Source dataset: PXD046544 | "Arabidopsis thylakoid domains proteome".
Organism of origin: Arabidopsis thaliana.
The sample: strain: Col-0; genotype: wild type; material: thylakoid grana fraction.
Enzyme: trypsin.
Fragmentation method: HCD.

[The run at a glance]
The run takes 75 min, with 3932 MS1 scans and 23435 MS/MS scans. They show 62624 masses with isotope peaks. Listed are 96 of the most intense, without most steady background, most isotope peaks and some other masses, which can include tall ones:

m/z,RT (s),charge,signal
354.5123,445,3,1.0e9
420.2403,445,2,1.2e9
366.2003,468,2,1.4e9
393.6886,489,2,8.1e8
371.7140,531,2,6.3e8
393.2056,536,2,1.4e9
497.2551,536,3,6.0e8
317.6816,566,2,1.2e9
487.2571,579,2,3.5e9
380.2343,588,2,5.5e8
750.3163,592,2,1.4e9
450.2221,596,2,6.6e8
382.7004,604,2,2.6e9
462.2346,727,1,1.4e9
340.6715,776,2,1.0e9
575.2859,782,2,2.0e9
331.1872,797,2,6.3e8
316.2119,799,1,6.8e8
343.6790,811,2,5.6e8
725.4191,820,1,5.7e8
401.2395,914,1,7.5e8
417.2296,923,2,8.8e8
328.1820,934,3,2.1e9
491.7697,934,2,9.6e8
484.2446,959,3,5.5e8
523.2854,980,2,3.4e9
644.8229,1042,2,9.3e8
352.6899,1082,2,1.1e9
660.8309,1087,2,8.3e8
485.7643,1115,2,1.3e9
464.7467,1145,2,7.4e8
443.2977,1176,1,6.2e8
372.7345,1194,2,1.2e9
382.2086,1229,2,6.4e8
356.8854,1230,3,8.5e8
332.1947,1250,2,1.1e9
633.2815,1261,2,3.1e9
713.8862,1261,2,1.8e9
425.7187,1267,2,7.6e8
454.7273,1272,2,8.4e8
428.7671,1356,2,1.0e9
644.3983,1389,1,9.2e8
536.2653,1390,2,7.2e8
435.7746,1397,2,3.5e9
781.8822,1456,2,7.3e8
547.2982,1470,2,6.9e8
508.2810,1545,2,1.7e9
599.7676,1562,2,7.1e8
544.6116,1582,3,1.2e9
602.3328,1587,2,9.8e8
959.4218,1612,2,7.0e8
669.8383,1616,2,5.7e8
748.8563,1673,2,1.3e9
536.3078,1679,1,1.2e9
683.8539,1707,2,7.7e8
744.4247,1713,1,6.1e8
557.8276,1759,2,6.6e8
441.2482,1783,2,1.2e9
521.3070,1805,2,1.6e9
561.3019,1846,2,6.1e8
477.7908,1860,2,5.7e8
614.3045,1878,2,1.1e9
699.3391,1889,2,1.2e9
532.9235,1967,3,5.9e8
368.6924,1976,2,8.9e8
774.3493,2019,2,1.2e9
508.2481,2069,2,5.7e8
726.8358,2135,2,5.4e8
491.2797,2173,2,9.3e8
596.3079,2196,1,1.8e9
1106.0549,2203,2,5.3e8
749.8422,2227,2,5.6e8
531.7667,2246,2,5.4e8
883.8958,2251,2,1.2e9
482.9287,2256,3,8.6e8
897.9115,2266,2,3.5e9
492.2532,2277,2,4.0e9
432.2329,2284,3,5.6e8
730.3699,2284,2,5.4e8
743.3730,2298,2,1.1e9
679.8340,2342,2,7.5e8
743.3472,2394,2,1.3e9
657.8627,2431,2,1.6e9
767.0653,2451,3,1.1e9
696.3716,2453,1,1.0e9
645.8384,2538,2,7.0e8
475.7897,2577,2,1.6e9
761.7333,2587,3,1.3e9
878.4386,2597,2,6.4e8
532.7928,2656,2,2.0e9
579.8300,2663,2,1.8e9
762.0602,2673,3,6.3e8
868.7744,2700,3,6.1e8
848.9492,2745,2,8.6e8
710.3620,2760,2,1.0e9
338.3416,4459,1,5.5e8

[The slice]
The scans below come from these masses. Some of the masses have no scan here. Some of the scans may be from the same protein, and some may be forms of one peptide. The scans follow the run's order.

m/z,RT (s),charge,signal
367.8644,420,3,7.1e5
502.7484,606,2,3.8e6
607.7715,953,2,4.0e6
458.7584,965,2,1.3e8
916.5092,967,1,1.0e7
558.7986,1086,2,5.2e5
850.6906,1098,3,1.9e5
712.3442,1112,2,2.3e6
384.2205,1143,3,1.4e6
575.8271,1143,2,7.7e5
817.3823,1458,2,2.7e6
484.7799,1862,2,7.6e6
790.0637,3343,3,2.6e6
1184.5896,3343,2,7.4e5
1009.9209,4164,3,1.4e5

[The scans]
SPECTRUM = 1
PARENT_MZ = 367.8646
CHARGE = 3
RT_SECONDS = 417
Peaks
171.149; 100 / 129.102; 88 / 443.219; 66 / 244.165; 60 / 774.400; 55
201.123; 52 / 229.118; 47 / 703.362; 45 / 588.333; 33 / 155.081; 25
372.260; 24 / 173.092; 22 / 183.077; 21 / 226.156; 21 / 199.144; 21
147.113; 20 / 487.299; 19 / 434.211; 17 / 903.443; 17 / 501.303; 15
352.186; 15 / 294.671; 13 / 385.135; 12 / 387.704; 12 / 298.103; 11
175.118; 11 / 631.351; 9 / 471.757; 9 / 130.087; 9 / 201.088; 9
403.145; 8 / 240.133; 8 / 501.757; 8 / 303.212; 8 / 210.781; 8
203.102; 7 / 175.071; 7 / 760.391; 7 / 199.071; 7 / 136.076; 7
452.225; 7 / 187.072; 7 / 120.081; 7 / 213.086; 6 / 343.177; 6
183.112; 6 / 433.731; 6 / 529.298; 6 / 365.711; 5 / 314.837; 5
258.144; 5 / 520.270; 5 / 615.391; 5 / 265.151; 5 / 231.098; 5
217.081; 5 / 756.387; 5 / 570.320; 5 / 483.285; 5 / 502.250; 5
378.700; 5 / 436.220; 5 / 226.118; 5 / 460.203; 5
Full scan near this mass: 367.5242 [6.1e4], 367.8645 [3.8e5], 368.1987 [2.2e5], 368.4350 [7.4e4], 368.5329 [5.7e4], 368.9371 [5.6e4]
Suggested sequence: VVEADSEKPK
Assignment confidence: 0.99
Marked peaks: 171.149 = a2, 129.102 = y1-H2O, 443.219 = y8-H2O^2, 244.165 = y2, 774.400 = y7, 201.123 = int VE-CO, 229.118 = int VE, 703.362 = y6, 588.333 = y5, 372.260 = y3, 173.092 = int EA-CO, 183.077 = int EA-H2O, 226.156 = y2-H2O, 199.144 = b2, 147.113 = y1, 903.443 = y8, 501.303 = y4, 352.186 = y6^2, 294.671 = y5^2, 387.704 = y7^2, 130.087 = y1-NH3, 201.088 = int EA, 403.145 = int EADS, 240.133 = int EK-H2O, 501.757 = y9^2, 199.071 = int SE-H2O, 452.225 = y8^2, 187.072 = int AD, 343.177 = y6-H2O^2, 258.144 = int EK, 217.081 = int SE, 756.387 = y7-H2O, 570.320 = y5-H2O, 378.700 = y7-H2O^2, 460.203 = int DSEK

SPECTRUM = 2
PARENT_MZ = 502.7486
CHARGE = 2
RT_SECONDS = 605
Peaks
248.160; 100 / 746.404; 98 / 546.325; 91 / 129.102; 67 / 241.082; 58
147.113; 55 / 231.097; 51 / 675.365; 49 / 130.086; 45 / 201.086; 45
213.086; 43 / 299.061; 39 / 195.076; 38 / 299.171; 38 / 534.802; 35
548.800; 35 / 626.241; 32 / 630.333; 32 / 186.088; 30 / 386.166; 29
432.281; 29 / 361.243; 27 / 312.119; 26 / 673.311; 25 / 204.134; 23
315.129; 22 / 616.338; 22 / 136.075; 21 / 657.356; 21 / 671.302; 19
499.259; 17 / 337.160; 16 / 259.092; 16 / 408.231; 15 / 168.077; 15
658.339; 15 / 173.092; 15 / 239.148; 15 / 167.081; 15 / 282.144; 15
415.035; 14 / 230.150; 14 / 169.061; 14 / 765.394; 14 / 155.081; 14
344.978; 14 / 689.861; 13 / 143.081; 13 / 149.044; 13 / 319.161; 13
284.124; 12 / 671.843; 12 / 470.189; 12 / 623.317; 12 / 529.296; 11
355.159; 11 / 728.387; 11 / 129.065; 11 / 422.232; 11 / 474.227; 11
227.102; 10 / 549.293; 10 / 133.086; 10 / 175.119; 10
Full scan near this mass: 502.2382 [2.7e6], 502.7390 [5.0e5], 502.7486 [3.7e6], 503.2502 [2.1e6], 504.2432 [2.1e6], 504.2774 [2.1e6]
Suggested sequence: EEAENAITK
Assignment confidence: 0.99
Marked peaks: 248.160 = y2, 746.404 = y7, 546.325 = y5, 129.102 = y1-H2O, 241.082 = b2-H2O, 147.113 = y1, 231.097 = a2, 675.365 = y6, 130.086 = y1-NH3, 201.086 = int EA, 299.171 = int NAI, 626.241 = b6-H2O, 186.088 = int NA, 386.166 = int AENA, 432.281 = y4, 361.243 = y3, 312.119 = b3-H2O, 315.129 = int AEN, 657.356 = y6-H2O, 259.092 = b2, 658.339 = y6-NH3, 173.092 = int EA-CO, 230.150 = y2-H2O, 529.296 = y5-NH3, 728.387 = y7-H2O

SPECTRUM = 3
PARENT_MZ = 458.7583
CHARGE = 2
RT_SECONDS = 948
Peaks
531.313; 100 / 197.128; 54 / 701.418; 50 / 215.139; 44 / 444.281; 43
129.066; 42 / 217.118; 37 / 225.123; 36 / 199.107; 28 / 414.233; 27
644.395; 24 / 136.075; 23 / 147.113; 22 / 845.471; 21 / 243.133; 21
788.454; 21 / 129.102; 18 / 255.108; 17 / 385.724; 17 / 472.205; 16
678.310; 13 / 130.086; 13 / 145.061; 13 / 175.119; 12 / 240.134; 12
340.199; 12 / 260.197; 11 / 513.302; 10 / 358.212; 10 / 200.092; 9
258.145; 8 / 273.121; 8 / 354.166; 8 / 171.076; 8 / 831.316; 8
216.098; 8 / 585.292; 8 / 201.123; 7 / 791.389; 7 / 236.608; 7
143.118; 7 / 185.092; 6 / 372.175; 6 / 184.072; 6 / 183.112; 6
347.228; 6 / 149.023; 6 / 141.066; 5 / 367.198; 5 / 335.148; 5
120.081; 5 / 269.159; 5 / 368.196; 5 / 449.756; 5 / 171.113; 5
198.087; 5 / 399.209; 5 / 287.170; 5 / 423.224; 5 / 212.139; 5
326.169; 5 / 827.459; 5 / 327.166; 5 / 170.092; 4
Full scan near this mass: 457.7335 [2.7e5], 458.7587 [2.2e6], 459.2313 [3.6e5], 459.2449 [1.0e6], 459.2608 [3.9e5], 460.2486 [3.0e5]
Suggested sequence: AGSGISPSLK
Assignment confidence: 0.99
Marked peaks: 531.313 = y5, 701.418 = y7, 444.281 = y4, 129.066 = b2, 414.233 = y9-H2O^2, 644.395 = y6, 147.113 = y1, 845.471 = y9, 788.454 = y8, 129.102 = y1-H2O, 255.108 = b4-H2O, 385.724 = y8-H2O^2, 130.086 = y1-NH3, 145.061 = int GS, 240.134 = int SGI-H2O, 260.197 = y2, 513.302 = y5-H2O, 258.145 = int SGI, 273.121 = b4, 216.098 = b3, 201.123 = int IS, 143.118 = int GI-CO, 185.092 = int SP, 183.112 = int IS-H2O, 347.228 = y3, 368.196 = b5-H2O, 449.756 = precursor-H2O^2, 171.113 = int GI, 198.087 = b3-H2O, 827.459 = y9-H2O

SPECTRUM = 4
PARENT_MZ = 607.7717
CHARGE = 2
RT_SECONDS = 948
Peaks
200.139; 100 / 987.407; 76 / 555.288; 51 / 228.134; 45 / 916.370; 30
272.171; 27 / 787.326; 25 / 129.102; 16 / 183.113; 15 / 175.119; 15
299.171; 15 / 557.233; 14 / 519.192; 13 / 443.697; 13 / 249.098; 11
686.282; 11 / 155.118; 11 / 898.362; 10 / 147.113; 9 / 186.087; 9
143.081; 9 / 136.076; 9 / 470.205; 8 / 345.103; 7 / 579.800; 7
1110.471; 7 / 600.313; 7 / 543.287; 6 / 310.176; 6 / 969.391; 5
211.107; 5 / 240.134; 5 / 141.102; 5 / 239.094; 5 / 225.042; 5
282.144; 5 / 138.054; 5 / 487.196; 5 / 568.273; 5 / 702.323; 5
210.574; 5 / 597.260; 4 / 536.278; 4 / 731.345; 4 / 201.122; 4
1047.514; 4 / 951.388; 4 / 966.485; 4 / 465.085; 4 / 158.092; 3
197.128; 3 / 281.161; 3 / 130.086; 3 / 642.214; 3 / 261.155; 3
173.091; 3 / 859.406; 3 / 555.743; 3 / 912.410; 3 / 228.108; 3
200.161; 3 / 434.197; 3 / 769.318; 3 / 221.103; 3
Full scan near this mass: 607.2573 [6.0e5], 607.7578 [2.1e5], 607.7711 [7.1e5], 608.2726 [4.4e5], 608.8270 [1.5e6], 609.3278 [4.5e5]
Suggested sequence: NLAETESC(cam)YK
Assignment confidence: 0.99
Marked peaks: 200.139 = a2, 987.407 = y8, 228.134 = b2, 916.370 = y7, 787.326 = y6, 129.102 = y1-H2O, 299.171 = b3, 557.233 = y4, 686.282 = y5, 898.362 = y7-H2O, 147.113 = y1, 136.076 = imm. Y, 470.205 = y3, 310.176 = y2, 969.391 = y8-H2O, 211.107 = b2-NH3, 282.144 = b3-NH3, 281.161 = b3-H2O, 130.086 = y1-NH3, 769.318 = y6-H2O

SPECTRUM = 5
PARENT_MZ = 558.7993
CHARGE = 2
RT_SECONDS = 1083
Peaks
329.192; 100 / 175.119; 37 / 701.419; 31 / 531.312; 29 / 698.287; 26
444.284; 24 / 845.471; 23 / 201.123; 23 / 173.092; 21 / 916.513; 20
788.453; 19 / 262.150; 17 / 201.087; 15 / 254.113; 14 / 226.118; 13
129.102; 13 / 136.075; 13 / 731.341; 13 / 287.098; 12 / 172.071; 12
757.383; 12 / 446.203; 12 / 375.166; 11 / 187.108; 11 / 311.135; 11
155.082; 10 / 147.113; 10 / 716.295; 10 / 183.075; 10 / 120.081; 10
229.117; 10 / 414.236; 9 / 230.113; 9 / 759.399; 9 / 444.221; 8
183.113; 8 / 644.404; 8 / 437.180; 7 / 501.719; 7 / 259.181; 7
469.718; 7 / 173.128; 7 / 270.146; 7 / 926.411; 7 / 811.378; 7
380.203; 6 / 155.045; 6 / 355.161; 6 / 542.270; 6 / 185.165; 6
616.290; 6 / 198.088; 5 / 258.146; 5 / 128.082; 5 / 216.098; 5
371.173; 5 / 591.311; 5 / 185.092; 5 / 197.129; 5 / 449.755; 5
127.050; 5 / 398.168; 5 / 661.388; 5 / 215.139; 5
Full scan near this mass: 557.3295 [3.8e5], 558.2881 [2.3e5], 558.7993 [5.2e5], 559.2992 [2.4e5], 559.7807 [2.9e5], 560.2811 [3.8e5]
Relative to scan 3, the neutral mass is about 200.08 Da heavier. Recurring here: scan 3's y1, y4, y5, y6, y7, y8 and y9.
Suggested sequence: EAAGSGISPSLK
Assignment confidence: 0.99
Marked peaks: 701.419 = y7, 531.312 = y5, 444.284 = y4, 845.471 = y9, 173.092 = a2, 916.513 = y10, 788.453 = y8, 201.087 = b2, 254.113 = b3-H2O, 129.102 = y1-H2O, 311.135 = b4-H2O, 147.113 = y1, 183.075 = b2-H2O, 414.236 = y9-H2O^2, 644.404 = y6, 198.088 = int AGS-H2O, 258.146 = int SGI, 216.098 = int AGS, 449.755 = y10-H2O^2, 398.168 = b5-H2O

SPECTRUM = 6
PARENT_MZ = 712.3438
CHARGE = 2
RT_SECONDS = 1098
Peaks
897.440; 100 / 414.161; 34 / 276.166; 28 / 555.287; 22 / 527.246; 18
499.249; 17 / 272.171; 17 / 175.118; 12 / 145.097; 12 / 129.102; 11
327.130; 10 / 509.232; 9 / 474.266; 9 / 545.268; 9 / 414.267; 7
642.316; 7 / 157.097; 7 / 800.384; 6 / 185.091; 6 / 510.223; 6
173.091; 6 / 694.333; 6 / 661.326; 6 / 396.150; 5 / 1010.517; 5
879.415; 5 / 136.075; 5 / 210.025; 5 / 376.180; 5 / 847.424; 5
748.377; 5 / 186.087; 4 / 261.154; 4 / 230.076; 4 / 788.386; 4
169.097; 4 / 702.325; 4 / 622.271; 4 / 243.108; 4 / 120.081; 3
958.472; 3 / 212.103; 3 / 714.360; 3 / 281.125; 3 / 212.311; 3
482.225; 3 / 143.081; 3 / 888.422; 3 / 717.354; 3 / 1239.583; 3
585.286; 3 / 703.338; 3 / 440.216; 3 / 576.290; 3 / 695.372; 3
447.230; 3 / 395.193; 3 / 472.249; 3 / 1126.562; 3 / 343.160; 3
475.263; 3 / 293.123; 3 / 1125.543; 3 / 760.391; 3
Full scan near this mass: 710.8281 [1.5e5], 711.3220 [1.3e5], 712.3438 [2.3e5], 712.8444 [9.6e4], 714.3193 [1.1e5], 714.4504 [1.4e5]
Suggested sequence: SPNDLPSPAPGDTR
Assignment confidence: 0.99
Marked peaks: 897.440 = y9, 414.161 = b4, 276.166 = y2, 527.246 = b5, 499.249 = a5, 175.118 = y1, 327.130 = int PND, 509.232 = b5-H2O, 545.268 = y5, 157.097 = a2, 800.384 = y8, 185.091 = b2, 510.223 = b5-NH3, 396.150 = b4-H2O, 1010.517 = y10, 879.415 = b9, 230.076 = int ND, 169.097 = int PA, 958.472 = b10-H2O, 212.103 = int PN, 281.125 = b3-H2O, 1239.583 = y12, 703.338 = precursor-H2O^2, 440.216 = y9-H2O^2, 343.160 = int NDL, 1125.543 = y11

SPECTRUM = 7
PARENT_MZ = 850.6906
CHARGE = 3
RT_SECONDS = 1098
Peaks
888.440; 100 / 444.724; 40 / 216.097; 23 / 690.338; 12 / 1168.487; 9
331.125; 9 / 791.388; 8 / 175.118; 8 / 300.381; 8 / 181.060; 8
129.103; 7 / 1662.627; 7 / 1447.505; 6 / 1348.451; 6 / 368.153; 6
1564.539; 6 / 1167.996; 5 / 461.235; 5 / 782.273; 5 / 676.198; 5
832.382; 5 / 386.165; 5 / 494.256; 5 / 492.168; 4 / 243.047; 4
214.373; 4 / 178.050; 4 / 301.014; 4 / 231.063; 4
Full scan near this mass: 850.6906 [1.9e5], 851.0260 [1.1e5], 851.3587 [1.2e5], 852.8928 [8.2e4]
Suggested sequence: SQDDDDDKLGN(deam)DDEVPTTQEQGK
Assignment confidence: 0.75
Marked peaks: 888.440 = y8, 444.724 = y8^2, 216.097 = b2, 690.338 = y6, 331.125 = b3, 791.388 = y7, 129.103 = y1-H2O, 1662.627 = b15, 368.153 = int QEQ-H2O, 1167.996 = y21^2, 461.235 = y4, 782.273 = b14^2, 676.198 = b6, 386.165 = int QEQ, 494.256 = y9^2, 231.063 = int DD

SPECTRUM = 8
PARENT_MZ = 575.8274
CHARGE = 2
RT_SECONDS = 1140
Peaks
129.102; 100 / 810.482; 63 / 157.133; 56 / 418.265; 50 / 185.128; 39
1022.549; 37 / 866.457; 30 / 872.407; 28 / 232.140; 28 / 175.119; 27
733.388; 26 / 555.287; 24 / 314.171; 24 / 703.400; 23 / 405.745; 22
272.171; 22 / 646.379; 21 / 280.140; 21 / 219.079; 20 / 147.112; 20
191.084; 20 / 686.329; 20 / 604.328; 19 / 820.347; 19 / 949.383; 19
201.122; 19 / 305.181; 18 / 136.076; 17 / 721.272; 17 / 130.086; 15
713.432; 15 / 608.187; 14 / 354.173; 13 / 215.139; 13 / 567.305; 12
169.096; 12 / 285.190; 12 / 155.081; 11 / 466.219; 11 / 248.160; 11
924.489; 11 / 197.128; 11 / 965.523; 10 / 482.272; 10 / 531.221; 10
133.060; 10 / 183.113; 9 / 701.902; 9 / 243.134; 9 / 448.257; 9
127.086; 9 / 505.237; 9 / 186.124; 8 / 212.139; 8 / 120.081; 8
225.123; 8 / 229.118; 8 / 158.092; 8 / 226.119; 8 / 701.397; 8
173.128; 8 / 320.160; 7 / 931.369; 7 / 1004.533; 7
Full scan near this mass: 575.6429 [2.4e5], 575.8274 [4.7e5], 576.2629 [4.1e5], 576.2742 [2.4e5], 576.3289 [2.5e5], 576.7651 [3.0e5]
Suggested sequence: KGVYVADIGTK
Assignment confidence: 0.99
Marked peaks: 129.102 = y1-H2O, 418.265 = y4, 1022.549 = y10, 866.457 = y8, 733.388 = b7, 703.400 = y7, 147.112 = y1, 604.328 = y6, 305.181 = y3, 136.076 = imm. Y, 130.086 = y1-NH3, 567.305 = precursor-NH3^2, 169.096 = b2-NH3, 285.190 = b3, 248.160 = y2, 965.523 = y9, 448.257 = b4, 186.124 = b2, 320.160 = int GVY, 1004.533 = b10

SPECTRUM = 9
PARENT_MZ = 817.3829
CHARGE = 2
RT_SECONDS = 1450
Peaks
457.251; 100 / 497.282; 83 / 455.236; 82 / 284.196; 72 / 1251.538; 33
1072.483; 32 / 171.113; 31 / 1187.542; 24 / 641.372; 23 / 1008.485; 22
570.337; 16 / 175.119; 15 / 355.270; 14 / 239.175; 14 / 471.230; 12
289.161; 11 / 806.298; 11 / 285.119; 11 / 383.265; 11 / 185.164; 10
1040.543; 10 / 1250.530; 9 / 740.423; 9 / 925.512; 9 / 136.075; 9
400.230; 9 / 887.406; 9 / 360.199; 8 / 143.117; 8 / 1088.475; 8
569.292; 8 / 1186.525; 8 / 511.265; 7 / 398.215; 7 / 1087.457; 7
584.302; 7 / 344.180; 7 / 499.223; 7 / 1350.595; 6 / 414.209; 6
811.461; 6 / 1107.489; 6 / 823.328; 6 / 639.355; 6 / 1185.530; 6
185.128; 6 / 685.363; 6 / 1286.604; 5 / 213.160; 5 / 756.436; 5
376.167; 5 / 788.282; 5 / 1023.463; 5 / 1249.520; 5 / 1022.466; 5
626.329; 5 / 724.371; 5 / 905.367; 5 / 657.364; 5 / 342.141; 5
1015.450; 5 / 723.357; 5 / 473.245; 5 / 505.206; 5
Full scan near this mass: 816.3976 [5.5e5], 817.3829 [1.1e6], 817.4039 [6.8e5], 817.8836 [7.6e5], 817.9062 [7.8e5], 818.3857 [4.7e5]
Suggested sequence: VALDYGQM(ox)NEPPGAR
Assignment confidence: 0.75
Marked peaks: 497.282 = y5, 284.196 = b3, 1072.483 = y10, 171.113 = b2, 1008.485 = y10-CH4SO, 175.119 = y1, 136.075 = imm. Y, 400.230 = y4, 887.406 = y8, 143.117 = a2, 626.329 = y6

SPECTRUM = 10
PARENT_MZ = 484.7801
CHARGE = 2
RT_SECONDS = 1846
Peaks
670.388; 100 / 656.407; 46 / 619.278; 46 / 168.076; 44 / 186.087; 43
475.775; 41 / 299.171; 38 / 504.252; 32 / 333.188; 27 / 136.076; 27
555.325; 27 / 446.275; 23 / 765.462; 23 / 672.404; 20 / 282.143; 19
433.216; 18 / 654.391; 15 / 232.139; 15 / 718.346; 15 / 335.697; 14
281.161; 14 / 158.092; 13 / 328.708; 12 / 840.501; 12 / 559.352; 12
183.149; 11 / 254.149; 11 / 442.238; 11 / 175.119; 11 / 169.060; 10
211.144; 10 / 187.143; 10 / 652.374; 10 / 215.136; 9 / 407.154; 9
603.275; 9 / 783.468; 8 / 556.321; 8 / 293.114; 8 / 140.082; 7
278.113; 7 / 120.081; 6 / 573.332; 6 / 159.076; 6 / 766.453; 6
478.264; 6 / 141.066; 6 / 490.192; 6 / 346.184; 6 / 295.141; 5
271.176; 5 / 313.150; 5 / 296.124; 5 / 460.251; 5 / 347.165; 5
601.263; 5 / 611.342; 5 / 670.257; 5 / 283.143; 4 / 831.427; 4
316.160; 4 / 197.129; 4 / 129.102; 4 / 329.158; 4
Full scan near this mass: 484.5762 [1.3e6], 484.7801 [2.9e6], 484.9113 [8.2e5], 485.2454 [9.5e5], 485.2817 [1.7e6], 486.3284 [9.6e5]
Suggested sequence: QGLPNSPKK
Assignment confidence: 0.95
Marked peaks: 670.388 = y6, 168.076 = b2-H2O, 186.087 = b2, 475.775 = precursor-H2O^2, 299.171 = b3, 555.325 = y5-H2O, 765.462 = y7-H2O, 282.143 = b3-NH3, 335.697 = y6^2, 281.161 = b3-H2O, 158.092 = a2, 183.149 = int LP-CO, 169.060 = b2-NH3, 211.144 = int LP, 652.374 = y6-H2O, 783.468 = y7, 573.332 = y5, 271.176 = a3, 129.102 = y1-H2O

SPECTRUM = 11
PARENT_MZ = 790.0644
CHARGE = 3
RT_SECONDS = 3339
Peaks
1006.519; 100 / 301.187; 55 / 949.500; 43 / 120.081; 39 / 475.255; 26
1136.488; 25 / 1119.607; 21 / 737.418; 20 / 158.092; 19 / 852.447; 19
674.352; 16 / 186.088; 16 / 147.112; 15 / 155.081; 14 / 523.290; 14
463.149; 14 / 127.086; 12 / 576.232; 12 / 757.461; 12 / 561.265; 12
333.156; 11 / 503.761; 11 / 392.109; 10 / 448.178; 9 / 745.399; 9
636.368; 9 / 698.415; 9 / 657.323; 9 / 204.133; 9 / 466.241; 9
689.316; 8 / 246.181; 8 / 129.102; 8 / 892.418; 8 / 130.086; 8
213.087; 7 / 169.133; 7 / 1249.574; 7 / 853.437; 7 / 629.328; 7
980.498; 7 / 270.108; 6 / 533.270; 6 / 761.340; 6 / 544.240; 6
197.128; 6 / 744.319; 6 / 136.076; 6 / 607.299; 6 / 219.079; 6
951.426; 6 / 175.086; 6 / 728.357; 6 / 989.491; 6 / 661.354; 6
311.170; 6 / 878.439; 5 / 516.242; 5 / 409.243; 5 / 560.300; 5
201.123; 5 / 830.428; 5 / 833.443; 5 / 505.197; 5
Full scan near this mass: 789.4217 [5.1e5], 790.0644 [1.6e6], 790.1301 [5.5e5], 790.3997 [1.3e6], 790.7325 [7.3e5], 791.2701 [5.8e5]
Suggested sequence: NAFDLLAM(ox)EDLIGPDTLNYVK
Assignment confidence: 0.99
Marked peaks: 1006.519 = y9, 949.500 = y8, 120.081 = imm. F, 475.255 = y8^2, 1136.488 = b10, 1119.607 = y10, 737.418 = y6, 158.092 = a2, 852.447 = y7, 674.352 = b6, 186.088 = b2, 147.112 = y1, 155.081 = int GP, 523.290 = y4, 463.149 = int AM(ox)ED, 127.086 = int GP-CO, 561.265 = b5, 333.156 = b3, 503.761 = y9^2, 392.109 = int M(ox)ED, 448.178 = b4, 745.399 = b7, 636.368 = y5, 657.323 = b6-NH3, 466.241 = y8-H2O^2, 246.181 = y2, 129.102 = y1-H2O, 892.418 = b8, 130.086 = y1-NH3, 213.087 = int PD, 1249.574 = b11, 270.108 = int GPD, 533.270 = a5, 544.240 = b5-NH3, 136.076 = imm. Y, 219.079 = int AM(ox), 728.357 = b7-NH3, 989.491 = y9-NH3, 409.243 = y3, 560.300 = y10^2, 505.197 = int M(ox)EDL

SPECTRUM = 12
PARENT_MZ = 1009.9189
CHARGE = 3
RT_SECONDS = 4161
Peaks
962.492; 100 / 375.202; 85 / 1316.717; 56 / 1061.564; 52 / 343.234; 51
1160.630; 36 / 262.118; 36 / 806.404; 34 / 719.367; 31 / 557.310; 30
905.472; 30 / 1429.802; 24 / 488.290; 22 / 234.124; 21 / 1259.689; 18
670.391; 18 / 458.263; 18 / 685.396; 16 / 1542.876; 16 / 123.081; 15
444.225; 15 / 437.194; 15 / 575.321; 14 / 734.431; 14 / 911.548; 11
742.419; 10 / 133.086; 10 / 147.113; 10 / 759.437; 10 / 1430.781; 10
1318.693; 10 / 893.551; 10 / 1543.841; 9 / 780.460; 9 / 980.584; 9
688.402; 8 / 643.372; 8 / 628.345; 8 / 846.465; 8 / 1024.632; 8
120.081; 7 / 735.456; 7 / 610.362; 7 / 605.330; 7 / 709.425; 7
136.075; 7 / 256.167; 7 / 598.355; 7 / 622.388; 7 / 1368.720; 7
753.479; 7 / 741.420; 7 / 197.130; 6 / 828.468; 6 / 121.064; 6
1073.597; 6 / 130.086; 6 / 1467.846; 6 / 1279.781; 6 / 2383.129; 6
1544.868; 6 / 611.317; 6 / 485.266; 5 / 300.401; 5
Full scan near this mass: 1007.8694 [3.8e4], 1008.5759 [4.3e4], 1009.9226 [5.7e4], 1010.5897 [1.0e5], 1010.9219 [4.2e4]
Suggested sequence: NFLLSIASGGLVLTVIIGVVVGVSNFDPVK
Assignment confidence: 0.99
Marked peaks: 962.492 = y9, 375.202 = b3, 1316.717 = y13, 1061.564 = y10, 343.234 = y3, 1160.630 = y11, 262.118 = b2, 806.404 = y7, 719.367 = y6, 557.310 = b5-H2O, 905.472 = y8, 1429.802 = y14, 488.290 = b4, 234.124 = a2, 1259.689 = y12, 670.391 = b6-H2O, 458.263 = y4, 1542.876 = y15, 575.321 = b5, 742.419 = b7-NH3, 147.113 = y1, 759.437 = b7, 688.402 = b6, 846.465 = b8, 120.081 = imm. F, 605.330 = y5, 256.167 = int GVV, 741.420 = b7-H2O, 197.130 = int PV, 828.468 = b8-H2O, 1073.597 = b11, 130.086 = y1-NH3, 1467.846 = b15-H2O

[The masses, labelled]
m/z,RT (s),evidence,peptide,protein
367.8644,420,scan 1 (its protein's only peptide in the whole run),VVEADSEKPK,KEA1 (rests on one peptide)
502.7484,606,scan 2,EEAENAITK,RRM domain-containing protein (A0A178W0G5)
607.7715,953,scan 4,NLAETESC(cam)YK,PNSL3
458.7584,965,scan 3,AGSGISPSLK,hypothetical protein (A0A7G2E9B1)
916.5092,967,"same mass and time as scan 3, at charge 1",AGSGISPSLK,hypothetical protein (A0A7G2E9B1)
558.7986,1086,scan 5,EAAGSGISPSLK,hypothetical protein (A0A7G2E9B1)
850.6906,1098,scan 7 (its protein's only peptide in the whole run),SQDDDDDKLGN(deam)DDEVPTTQEQGK (uncertain),"1-acyl-sn-glycerol-3-phosphate acyltransferase (Q8S9I8), if the peptide is right (rests on one peptide)"
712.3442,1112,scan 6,SPNDLPSPAPGDTR,RRM domain-containing protein (A0A178W0G5)
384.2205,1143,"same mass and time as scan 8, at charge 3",KGVYVADIGTK,PNSL3
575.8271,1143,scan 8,KGVYVADIGTK,PNSL3
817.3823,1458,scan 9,VALDYGQM(ox)NEPPGAR (uncertain),-
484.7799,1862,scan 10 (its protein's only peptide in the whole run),QGLPNSPKK,ORC3 (rests on one peptide)
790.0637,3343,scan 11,NAFDLLAM(ox)EDLIGPDTLNYVK,PNSL3
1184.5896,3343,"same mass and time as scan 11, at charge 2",NAFDLLAM(ox)EDLIGPDTLNYVK,PNSL3
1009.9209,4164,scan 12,NFLLSIASGGLVLTVIIGVVVGVSNFDPVK,hypothetical protein (A0A7G2E9B1)

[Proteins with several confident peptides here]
- Scans 2 and 6: 2 peptides of RRM domain-containing protein (AXX17_At2g31980, A0A178W0G5). These scans cover residues 180-193 and 247-255 of its 308 residues.
- Scans 3, 5 and 12: 3 peptides of hypothetical protein (AT9943_LOCUS6465, A0A7G2E9B1). These scans cover residues 312-353 of its 355 residues.
- Scans 4, 8 and 11: 3 peptides of Photosynthetic NDH subunit of lumenal location 3, chloroplastic (PNSL3, Q9SGH4). These scans cover residues 107-117, 126-146 and 197-206 of its 220 residues.